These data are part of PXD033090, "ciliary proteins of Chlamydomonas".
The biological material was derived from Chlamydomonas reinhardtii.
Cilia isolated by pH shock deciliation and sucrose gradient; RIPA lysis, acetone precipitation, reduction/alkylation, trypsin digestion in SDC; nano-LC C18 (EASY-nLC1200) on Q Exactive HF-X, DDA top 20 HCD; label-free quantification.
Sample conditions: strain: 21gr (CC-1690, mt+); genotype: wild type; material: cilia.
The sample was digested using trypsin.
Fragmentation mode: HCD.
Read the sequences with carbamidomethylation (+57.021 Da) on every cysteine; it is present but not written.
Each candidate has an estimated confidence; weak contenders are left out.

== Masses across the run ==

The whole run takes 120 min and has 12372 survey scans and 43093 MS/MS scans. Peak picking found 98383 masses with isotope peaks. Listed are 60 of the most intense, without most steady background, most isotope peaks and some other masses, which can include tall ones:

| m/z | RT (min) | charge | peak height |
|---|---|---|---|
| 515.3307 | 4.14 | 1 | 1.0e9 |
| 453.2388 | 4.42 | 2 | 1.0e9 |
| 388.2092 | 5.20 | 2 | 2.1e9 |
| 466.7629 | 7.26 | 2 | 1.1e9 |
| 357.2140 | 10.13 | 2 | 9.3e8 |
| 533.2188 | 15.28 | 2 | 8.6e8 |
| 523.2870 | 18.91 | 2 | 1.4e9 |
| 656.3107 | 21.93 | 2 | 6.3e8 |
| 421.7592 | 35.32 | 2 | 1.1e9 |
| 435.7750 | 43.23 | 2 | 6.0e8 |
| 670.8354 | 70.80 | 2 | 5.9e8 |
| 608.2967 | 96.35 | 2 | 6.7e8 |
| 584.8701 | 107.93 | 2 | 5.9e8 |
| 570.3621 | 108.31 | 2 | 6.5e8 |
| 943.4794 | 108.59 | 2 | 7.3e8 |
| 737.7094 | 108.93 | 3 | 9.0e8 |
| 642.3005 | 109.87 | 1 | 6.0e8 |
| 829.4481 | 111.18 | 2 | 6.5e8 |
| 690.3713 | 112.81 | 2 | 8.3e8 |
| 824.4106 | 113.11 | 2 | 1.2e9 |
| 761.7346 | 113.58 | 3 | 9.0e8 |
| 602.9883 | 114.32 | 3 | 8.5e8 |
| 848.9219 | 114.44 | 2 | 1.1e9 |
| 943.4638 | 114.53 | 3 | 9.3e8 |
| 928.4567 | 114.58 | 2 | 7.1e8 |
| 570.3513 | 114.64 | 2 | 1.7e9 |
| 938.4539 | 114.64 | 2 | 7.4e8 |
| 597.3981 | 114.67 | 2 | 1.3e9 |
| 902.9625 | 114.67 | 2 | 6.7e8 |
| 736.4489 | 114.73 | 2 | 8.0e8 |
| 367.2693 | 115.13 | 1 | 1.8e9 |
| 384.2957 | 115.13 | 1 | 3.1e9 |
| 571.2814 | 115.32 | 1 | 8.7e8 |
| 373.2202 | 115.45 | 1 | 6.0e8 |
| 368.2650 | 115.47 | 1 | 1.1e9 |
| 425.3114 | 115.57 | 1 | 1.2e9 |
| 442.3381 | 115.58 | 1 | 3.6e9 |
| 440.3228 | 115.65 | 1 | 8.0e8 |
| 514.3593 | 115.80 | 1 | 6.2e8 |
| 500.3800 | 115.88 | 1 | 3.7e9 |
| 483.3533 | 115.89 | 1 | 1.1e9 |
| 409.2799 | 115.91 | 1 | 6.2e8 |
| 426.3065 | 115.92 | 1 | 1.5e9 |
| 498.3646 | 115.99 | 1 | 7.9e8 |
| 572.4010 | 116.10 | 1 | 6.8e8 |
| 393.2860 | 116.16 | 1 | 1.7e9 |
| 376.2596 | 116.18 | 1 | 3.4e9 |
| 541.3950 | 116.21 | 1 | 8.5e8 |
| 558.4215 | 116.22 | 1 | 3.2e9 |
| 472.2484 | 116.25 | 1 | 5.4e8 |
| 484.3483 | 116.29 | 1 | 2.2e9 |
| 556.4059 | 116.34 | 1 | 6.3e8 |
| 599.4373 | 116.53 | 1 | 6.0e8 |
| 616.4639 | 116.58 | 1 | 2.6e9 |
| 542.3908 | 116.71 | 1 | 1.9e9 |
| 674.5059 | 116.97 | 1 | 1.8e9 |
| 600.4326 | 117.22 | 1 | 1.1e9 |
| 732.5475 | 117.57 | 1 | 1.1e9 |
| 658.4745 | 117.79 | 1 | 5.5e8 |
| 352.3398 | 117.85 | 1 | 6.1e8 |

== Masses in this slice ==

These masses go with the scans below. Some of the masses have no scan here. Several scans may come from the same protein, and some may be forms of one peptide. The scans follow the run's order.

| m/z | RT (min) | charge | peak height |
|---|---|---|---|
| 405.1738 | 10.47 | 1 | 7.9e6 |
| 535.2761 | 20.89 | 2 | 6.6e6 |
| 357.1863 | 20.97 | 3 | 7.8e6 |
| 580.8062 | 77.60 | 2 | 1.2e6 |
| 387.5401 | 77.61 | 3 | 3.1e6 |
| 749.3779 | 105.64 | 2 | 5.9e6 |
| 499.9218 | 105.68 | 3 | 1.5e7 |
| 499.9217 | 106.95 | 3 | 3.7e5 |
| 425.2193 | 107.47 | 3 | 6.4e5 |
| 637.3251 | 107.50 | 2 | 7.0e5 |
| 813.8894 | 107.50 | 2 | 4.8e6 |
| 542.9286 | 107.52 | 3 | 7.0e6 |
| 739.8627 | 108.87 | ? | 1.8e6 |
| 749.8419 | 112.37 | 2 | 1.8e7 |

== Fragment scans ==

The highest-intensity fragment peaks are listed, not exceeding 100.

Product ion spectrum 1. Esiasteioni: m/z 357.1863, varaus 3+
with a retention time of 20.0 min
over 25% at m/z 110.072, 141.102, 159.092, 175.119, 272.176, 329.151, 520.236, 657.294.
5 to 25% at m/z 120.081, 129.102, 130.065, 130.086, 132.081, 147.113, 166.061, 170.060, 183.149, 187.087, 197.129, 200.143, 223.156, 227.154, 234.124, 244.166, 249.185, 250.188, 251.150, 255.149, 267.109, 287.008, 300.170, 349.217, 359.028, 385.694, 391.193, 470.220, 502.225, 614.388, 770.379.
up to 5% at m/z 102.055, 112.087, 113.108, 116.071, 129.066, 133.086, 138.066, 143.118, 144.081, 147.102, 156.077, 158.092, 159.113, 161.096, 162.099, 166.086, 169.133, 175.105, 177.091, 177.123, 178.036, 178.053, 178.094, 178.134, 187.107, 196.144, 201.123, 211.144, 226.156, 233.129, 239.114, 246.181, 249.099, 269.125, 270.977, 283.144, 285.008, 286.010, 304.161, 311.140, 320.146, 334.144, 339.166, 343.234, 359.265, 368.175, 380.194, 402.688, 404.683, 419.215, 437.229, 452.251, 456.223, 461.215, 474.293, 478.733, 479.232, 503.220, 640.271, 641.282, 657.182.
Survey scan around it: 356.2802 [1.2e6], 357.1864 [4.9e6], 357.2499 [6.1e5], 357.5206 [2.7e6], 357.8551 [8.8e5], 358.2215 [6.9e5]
Candidate peptides:
* LWLHESER 99%
Protein: Dynein alpha chain, flagellar outer arm (ODA11, Q39610)
Fragment ions: y5^2+ (329.151), y4 (520.236), y5 (657.294), immonium H (110.072), immonium W (159.092), a2 (272.176), y1 (175.119), y3 (391.193), y6^2+ (385.694), y7-NH3^2+ (470.220), int. LH (251.150), y6 (770.379), int. HE (267.109), y4-H2O (502.225), int. LH-CO (223.156), b2 (300.170), int. WLH (437.229), immonium E (102.055), y1-NH3 (158.092), y5-H2O^2+ (320.146), int. HE-H2O (249.099), immonium R-NH3 (112.087), y2 (304.161), y7^2+ M+1 (479.232), y7^2+ (478.733), int. LHE (380.194), int. HE-CO (239.114), y5-NH3 (640.271)

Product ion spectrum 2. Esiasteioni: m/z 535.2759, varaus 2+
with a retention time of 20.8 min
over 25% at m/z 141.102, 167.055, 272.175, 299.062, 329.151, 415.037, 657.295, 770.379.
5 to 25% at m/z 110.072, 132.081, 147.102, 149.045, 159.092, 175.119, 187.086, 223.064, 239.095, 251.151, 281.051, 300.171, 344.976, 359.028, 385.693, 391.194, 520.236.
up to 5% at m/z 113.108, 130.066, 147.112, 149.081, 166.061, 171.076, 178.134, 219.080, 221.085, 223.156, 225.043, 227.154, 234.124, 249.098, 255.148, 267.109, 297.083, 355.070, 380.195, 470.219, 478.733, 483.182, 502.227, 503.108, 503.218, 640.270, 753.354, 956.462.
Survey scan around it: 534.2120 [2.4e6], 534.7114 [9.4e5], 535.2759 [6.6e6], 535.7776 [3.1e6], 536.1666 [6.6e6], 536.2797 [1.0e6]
Same neutral mass as scan 1, at another charge. Recurring here: scan 1's y1, y3, y4, y5, y5^2+, y6, y6^2+ and y7^2+.
Candidate peptides:
* LWLHESER 99%
Protein: Dynein alpha chain, flagellar outer arm (ODA11, Q39610)
Fragment ions: y5^2+ (329.151), y6 (770.379), y5 (657.295), a2 (272.175), b2 (300.171), y4 (520.236), y1 (175.119), immonium H (110.072), y3 (391.194), immonium W (159.092), y6^2+ (385.693), int. LH (251.151), y7-NH3^2+ (470.219), int. HE (267.109), y7 (956.462), y7^2+ (478.733), y6-NH3 (753.354), int. LHE (380.195), y5-NH3 (640.270), int. LH-CO (223.156), y4-H2O (502.227), int. HE-H2O (249.098), int. HESE (483.182)

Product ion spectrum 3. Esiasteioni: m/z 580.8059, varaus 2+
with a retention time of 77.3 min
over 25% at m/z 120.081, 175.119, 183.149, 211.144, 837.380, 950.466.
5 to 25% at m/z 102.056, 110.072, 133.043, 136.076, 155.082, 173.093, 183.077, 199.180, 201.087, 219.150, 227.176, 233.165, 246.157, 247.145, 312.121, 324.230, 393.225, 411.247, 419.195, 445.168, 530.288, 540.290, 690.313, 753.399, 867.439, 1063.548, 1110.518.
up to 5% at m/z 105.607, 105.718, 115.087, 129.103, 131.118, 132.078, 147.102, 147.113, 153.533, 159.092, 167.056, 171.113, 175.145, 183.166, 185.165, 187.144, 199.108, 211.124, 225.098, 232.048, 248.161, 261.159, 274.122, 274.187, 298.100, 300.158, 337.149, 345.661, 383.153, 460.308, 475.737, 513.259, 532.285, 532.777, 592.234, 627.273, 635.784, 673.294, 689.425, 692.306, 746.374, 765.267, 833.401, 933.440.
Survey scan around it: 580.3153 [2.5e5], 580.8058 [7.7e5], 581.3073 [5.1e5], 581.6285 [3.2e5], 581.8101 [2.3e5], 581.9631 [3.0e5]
Candidate peptides:
* PLIFCHFAR 99%
Protein: Dynein alpha chain, flagellar outer arm (ODA11, Q39610)
Fragment ions: a2 (183.149), b2 (211.144), y6 (837.380), y7 (950.466), immonium F (120.081), y1 (175.119), y5 (690.313), y8 (1063.548), y4 (530.288), int. LI-CO (199.180), immonium C(cam) (133.043), int. IF-CO (233.165), y3 (393.225), y6^2+ (419.195), b3 (324.230), y2 (246.157), int. FCH (445.168), immonium H (110.072), int. LI (227.176), y5^2+ (345.661), y7^2+ (475.737), y7-NH3 (933.440), y5-NH3 (673.294), y8^2+ (532.285), y4-NH3 (513.259), int. IF (261.159), int. FCHF (592.234), y5-NH3^2+ (337.149)

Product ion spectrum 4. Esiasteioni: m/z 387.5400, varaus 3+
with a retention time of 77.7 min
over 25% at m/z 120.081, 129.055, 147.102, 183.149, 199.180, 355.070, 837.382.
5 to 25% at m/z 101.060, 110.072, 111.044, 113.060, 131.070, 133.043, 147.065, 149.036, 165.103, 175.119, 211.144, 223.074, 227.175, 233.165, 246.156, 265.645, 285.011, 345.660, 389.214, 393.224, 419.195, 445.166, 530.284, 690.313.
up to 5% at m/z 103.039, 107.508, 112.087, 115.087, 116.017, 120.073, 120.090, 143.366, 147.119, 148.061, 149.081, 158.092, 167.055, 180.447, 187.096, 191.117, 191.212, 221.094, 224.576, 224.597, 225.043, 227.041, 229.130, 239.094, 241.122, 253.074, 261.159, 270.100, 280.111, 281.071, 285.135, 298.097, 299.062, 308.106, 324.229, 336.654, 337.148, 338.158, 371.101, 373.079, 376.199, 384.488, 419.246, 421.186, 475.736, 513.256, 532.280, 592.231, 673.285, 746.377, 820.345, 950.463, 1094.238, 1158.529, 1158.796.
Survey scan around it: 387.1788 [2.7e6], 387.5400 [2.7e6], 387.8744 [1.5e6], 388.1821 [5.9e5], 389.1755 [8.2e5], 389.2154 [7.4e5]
Same neutral mass as scan 3, in a different charge state and at about the same time. Recurring here: that scan's y4, y5, y5^2+, y6, y6^2+, y7, y7^2+ and y8^2+.
Candidate peptides:
* PLIFCHFAR 99%
Protein: Dynein alpha chain, flagellar outer arm (ODA11, Q39610)
Fragment ions: a2 (183.149), y6 (837.382), immonium F (120.081), int. LI-CO (199.180), y4 (530.284), y5 (690.313), y3 (393.224), immonium H (110.072), y1 (175.119), b2 (211.144), y6^2+ (419.195), int. IF-CO (233.165), y4^2+ (265.645), y5^2+ (345.660), y2 (246.156), immonium C(cam) (133.043), int. LI (227.175), int. FCH (445.166), int. HF (285.135), y8^2+ (532.280), int. CH (298.097), int. IF (261.159), y7^2+ (475.736), int. FC (308.106), b3 (324.229), y7 (950.463), y5-NH3 (673.285), y1-NH3 (158.092), y2-NH3 (229.130), immonium R-NH3 (112.087), y4-NH3 (513.256), int. CH-CO (270.100), y5-NH3^2+ (337.148), int. FCHF (592.231), y3-NH3 (376.199), int. FC-CO (280.111)

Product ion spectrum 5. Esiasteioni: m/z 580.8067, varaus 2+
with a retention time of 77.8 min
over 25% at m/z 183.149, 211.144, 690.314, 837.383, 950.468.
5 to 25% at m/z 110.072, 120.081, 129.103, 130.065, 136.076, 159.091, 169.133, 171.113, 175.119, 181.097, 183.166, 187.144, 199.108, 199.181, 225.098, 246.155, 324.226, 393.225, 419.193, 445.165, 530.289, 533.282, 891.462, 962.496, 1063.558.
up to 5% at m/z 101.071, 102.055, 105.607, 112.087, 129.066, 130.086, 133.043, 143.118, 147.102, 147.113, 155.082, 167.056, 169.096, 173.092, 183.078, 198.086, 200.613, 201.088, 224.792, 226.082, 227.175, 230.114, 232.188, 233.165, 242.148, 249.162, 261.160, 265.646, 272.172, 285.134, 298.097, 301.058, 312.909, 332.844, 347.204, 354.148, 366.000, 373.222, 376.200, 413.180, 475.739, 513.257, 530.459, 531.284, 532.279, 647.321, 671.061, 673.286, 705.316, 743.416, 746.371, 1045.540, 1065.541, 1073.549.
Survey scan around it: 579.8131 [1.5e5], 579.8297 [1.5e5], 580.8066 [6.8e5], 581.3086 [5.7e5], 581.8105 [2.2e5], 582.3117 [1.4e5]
The same neutral mass as scan 4, at another charge and at about the same time. Shared peaks include scan 4's y4, y4^2+, y5, y6, y6^2+, y7, y7^2+ and y8^2+.
Candidate peptides:
* PLIFCHFAR 99%
Protein: Dynein alpha chain, flagellar outer arm (ODA11, Q39610)
Fragment ions: a2 (183.149), b2 (211.144), y6 (837.383), y7 (950.468), y5 (690.314), y1 (175.119), y8 (1063.558), y4 (530.289), immonium F (120.081), b3 (324.226), immonium H (110.072), y3 (393.225), int. LI-CO (199.181), y6^2+ (419.193), int. FCH (445.165), y2 (246.155), y5-NH3 (673.286), y7^2+ (475.739), int. LI (227.175), y8^2+ (532.279), int. IF-CO (233.165), y3-NH3 (376.200), int. CH (298.097), y4^2+ (265.646), immonium R-NH3 (112.087), y4-NH3 (513.257), int. IF (261.160), immonium C(cam) (133.043), int. HF (285.134)

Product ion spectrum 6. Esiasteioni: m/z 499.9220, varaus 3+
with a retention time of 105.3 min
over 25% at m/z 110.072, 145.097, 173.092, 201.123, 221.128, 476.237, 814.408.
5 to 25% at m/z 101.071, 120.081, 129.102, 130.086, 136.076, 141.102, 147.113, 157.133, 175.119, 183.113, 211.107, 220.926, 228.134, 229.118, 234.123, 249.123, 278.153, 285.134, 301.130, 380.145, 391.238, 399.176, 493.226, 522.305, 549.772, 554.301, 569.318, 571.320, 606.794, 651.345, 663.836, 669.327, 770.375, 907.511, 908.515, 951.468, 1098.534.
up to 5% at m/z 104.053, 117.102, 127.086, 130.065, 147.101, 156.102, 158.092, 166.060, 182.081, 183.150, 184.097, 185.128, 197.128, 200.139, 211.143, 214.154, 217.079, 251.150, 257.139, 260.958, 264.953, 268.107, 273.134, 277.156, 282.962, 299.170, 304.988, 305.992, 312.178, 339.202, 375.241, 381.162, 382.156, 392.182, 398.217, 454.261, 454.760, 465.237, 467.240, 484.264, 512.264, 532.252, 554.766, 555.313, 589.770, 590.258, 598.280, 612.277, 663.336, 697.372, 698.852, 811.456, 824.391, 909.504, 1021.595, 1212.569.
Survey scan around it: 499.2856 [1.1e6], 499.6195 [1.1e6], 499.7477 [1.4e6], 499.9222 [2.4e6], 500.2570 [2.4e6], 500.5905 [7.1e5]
Candidate peptides:
* TAINFHYEFTVR 99%
Protein: Dynein alpha chain, flagellar outer arm (ODA11, Q39610)
Fragment ions: a2 (145.097), y6 (814.408), immonium H (110.072), b2 (173.092), y7^2+ (476.237), y1 (175.119), y7 (951.468), y5 (651.345), immonium Y (136.076), immonium F (120.081), y4 (522.305), y9^2+ (606.794), y8 (1098.534), y8^2+ (549.772), int. NFH (399.176), y10^2+ M+1 (663.836), y10^2+ (663.336), int. AIN (299.170), y9-NH3^2+ (598.280), y1-NH3 (158.092), y11^2+ (698.852), y9 (1212.569), int. INFH (512.264)

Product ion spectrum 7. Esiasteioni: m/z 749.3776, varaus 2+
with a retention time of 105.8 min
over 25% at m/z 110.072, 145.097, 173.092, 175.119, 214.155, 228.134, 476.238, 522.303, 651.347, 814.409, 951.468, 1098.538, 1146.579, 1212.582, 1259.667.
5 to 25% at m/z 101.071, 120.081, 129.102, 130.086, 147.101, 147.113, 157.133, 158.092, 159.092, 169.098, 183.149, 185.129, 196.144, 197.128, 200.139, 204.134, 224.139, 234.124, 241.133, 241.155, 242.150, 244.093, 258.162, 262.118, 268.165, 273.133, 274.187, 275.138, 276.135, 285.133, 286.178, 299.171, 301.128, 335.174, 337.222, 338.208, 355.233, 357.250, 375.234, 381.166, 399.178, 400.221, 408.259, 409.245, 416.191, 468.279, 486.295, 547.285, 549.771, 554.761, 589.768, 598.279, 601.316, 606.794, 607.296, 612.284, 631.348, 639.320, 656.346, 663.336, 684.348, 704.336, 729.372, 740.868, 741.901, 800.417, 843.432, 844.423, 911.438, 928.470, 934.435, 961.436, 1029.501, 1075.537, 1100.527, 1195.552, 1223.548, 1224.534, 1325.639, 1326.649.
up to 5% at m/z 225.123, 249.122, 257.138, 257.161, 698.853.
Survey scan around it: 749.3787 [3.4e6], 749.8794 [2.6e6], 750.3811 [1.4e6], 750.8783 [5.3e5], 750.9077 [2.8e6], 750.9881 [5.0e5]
The same neutral mass as scan 6, at another charge. The peaks in common include scan 6's y7, y7^2+, y8, y8^2+, y9, y9^2+, y10^2+ and y11^2+.
Candidate peptides:
* TAINFHYEFTVR 99%
Protein: Dynein alpha chain, flagellar outer arm (ODA11, Q39610)
Fragment ions: y6 (814.409), b2 (173.092), y7 (951.468), y9 (1212.582), y1 (175.119), a2 (145.097), immonium H (110.072), y7^2+ (476.238), y8 (1098.538), int. IN (228.134), y5 (651.347), y4 (522.303), immonium F (120.081), b3 (286.178), y10^2+ (663.336), y9^2+ M+1 (607.296), y9^2+ (606.794), b4 (400.221), int. NF-CO (234.124), y8^2+ (549.771), int. NFH (399.178), int. FH (285.133), precursor-NH3^2+ (740.868), int. AI (185.129), b6 (684.348), y9-NH3 (1195.552), int. HY (301.128), int. AI-CO (157.133), y3 (375.234), int. AIN (299.171), int. HY-CO (273.133), b5 (547.285), y2 (274.187), int. IN-CO (200.139), y1-NH3 (158.092), int. NF (262.118), y9-NH3^2+ (598.279), y7-NH3 (934.435), b3-H2O (268.165), int. FT (249.122), int. FH-CO (257.138), y2-NH3 (257.161), y11^2+ (698.853)

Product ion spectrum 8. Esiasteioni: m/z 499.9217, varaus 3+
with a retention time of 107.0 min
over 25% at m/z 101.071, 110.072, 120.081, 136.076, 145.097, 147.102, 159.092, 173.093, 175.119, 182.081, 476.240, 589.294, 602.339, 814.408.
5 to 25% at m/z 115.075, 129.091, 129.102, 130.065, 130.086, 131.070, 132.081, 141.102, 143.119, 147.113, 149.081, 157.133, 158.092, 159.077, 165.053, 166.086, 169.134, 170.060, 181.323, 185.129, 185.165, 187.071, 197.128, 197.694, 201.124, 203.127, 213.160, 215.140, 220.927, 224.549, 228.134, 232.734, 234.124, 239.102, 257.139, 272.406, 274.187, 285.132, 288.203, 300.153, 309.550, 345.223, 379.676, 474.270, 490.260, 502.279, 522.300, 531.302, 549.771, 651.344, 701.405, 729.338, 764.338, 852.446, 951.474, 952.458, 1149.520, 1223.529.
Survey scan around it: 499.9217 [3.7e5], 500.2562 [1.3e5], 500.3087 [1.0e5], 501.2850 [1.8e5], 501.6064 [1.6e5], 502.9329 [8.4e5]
Same precursor as scan 6, but 2 min later. Shared peaks include that scan's b2, y1, y4, y5, y6, y7, y7^2+ and y8^2+.
Candidate peptides:
* TAINFHYEFTVR 99%
Protein: Dynein alpha chain, flagellar outer arm (ODA11, Q39610)
Fragment ions: a2 (145.097), y1 (175.119), immonium Y (136.076), immonium F (120.081), immonium H (110.072), y6 (814.408), b2 (173.093), y7^2+ (476.240), y4 (522.300), y5 (651.344), y7 (951.474), y1-NH3 (158.092), y8^2+ (549.771), y2 (274.187)

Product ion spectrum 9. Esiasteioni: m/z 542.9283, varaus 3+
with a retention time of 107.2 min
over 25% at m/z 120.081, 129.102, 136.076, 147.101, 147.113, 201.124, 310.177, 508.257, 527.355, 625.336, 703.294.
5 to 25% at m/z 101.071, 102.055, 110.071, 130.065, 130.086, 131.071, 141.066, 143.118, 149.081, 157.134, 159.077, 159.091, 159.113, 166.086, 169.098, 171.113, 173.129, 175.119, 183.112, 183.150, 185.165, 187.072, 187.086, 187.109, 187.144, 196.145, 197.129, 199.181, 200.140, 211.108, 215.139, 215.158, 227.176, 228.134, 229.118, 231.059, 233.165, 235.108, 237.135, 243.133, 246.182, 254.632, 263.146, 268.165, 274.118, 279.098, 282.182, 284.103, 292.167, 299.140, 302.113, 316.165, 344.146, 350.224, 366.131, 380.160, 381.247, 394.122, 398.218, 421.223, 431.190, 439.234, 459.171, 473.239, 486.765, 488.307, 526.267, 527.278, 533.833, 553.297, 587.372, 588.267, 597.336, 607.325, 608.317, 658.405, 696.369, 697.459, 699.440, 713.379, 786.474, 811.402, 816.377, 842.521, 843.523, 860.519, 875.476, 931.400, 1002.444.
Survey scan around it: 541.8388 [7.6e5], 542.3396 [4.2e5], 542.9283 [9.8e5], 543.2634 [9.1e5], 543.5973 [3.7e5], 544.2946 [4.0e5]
Candidate peptides:
* KYFSVADIDDYYK 99%
Protein: Dynein alpha chain, flagellar outer arm (ODA11, Q39610)
Fragment ions: immonium Y (136.076), y5 (703.294), y1-H2O (129.102), immonium F (120.081), y1 (147.113), y2 (310.177), b5 (625.336), b4-H2O (508.257), b7 (811.402), int. DDY (394.122), y1-NH3 (130.086), y3 (473.239), y7 (931.400), y4 (588.267), y6 (816.377), b4 (526.267), b5-H2O (607.325), a5 (597.336), int. DID (344.146), b3-H2O (421.223), y8 (1002.444), b6 (696.369), b3 (439.234), int. DIDD (459.171), b2 (292.167), b4-H2O^2+ (254.632)

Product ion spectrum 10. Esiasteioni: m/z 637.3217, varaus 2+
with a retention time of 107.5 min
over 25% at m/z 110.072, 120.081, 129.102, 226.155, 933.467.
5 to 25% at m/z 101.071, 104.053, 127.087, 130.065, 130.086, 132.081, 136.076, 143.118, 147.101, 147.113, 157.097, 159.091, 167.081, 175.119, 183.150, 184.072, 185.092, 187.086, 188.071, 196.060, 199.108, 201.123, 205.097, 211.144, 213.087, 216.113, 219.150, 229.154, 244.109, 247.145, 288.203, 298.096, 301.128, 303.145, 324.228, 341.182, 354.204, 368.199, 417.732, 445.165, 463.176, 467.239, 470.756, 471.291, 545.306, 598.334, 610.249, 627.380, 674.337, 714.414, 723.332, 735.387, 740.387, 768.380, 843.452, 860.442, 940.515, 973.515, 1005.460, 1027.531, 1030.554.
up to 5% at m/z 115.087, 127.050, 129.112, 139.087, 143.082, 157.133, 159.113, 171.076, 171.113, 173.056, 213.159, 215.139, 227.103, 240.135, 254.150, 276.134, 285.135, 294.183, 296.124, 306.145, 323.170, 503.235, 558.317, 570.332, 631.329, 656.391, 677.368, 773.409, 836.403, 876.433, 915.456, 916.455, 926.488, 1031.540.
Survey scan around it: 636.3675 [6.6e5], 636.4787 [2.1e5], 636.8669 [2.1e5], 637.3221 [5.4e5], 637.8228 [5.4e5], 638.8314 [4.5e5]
Candidate peptides:
* DPKPLIFCHF 99%
Protein: Dynein alpha chain, flagellar outer arm (ODA11, Q39610)
Fragment ions: immonium H (110.072), immonium F (120.081), y7 (933.467), y2 (303.145), a2 (185.092), y3 (463.176), b2 (213.087), y4 (610.249), y5 (723.332), b3 (341.182), int. PLI (324.228), y7^2+ (467.239), y3-H2O (445.165), int. PLIFC (631.329), y2-H2O (285.135), b3-H2O (323.170)

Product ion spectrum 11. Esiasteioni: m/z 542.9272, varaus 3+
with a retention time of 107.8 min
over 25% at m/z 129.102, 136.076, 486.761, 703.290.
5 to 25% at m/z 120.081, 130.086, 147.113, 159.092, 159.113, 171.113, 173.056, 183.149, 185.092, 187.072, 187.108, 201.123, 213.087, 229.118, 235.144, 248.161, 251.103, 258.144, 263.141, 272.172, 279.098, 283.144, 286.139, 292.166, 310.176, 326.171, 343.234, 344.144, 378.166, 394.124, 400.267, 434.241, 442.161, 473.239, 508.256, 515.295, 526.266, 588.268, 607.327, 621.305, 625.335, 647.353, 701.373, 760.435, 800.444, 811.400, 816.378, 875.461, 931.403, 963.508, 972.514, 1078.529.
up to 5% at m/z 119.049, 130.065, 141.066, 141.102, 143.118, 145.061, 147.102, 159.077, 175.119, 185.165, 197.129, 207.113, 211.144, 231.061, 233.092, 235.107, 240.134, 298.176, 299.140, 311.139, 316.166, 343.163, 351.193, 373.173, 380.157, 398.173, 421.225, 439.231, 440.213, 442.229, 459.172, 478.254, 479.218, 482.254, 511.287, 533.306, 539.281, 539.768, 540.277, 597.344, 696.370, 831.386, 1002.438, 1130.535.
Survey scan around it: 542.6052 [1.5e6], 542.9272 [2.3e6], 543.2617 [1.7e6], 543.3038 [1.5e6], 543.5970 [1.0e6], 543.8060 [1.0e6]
The same precursor as scan 9. Recurring here: that scan's y1, y2, y3, y4, y5, y6, y7 and y8.
Candidate peptides:
* KYFSVADIDDYYK 99%
Protein: Dynein alpha chain, flagellar outer arm (ODA11, Q39610)
Fragment ions: immonium Y (136.076), y1-H2O (129.102), y5 (703.290), y1 (147.113), y2 (310.176), immonium F (120.081), b5 (625.335), y1-NH3 (130.086), b4-H2O (508.256), b7 (811.400), int. DDY (394.124), y4 (588.268), int. SVA (258.144), y3 (473.239), b4 (526.266), y7 (931.403), y6 (816.378), int. DYY (442.161), b2 (292.166), b5-H2O (607.327), int. DID (344.144), b3 (439.231), int. DIDD (459.172), b3-H2O (421.225), int. YFS-H2O (380.157), y8 (1002.438), b6 (696.370), int. SVAD (373.173), int. YFS (398.173), int. SVA-H2O (240.134)
Probably mixed in: DGLVYDYVWDKPR, 3+, precursor 542.60. Ions: b2 (173.056), y1 (175.119), y2 (272.172), b3 (286.139), y3 (400.267), y4 (515.295), y5 (701.373), y6 (800.444), y7 (963.508), y8 (1078.529)

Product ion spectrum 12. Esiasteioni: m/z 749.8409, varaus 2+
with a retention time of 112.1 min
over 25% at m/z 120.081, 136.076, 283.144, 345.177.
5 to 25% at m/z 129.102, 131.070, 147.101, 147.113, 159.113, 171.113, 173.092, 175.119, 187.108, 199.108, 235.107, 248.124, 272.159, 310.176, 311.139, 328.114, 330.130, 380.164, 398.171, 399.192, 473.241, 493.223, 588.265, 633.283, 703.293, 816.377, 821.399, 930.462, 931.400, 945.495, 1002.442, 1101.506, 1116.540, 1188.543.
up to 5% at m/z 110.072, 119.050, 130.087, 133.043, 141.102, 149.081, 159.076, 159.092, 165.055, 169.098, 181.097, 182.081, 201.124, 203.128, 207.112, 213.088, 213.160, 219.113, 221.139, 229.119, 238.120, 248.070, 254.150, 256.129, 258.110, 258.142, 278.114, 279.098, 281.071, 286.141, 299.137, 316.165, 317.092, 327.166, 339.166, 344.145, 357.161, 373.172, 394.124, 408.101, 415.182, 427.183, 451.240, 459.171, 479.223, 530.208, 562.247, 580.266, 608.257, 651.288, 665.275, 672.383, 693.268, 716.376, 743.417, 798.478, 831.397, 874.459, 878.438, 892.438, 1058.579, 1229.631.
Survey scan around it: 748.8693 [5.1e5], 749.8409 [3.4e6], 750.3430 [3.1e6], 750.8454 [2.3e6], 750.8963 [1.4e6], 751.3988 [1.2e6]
Relative to scan 11, this peptide measures about 128.09 Da lighter. The peaks in common include that scan's y1, y2, y3, y4, y5, y6, y7 and y8. Moved by the same mass: scan 11's b3 to 311.139 (b2 here), b4 to 398.171 (b3 here).
Candidate peptides:
* YFSVADIDDYYK 99%
Protein: Dynein alpha chain, flagellar outer arm (ODA11, Q39610)
Fragment ions: immonium Y (136.076), a2 (283.144), immonium F (120.081), b2 (311.139), b3-H2O (380.164), y8 (1002.442), y10 (1188.543), int. SV-CO (159.113), y3 (473.241), y2 (310.176), b3 (398.171), y6 (816.377), y7 (931.400), y5 (703.293), y4 (588.265), y1 (147.113), int. SV (187.108), int. VA (171.113), y1-H2O (129.102), int. FS (235.107), y9 (1101.506), int. DID (344.145), int. DI-CO (201.124), int. DI (229.119), int. SVAD (373.172), int. DDY (394.124), int. DIDD (459.171), int. SV-H2O (169.098), int. FS-CO (207.112), y1-NH3 (130.087), int. SVA (258.142), int. ADID (415.182), int. DY (279.098), int. VAD (286.141)

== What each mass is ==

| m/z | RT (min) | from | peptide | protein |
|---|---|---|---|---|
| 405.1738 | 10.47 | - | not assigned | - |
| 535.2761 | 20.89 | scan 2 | LWLHESER | ODA11 |
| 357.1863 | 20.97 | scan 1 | LWLHESER | ODA11 |
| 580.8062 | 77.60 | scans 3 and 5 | PLIFCHFAR | ODA11 |
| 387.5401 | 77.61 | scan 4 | PLIFCHFAR | ODA11 |
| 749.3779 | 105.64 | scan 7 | TAINFHYEFTVR | ODA11 |
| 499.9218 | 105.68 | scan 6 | TAINFHYEFTVR | ODA11 |
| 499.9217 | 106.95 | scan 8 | TAINFHYEFTVR | ODA11 |
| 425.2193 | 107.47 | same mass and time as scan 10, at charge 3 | DPKPLIFCHF | ODA11 |
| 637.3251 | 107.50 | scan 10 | DPKPLIFCHF | ODA11 |
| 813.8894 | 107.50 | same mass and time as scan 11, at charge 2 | KYFSVADIDDYYK | ODA11 |
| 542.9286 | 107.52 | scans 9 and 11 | KYFSVADIDDYYK | ODA11 |
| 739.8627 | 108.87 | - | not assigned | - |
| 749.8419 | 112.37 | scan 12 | YFSVADIDDYYK | ODA11 |

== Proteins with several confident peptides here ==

- Scans 1, 2, 3, 4, 5, 6, 7, 8, 9, 10, 11 and 12: 6 peptides of Dynein alpha chain, flagellar outer arm (ODA11, Q39610). These scans cover residues 2558-2569, 2595-2602, 2627-2639 and 2642-2653 of its 4499 residues.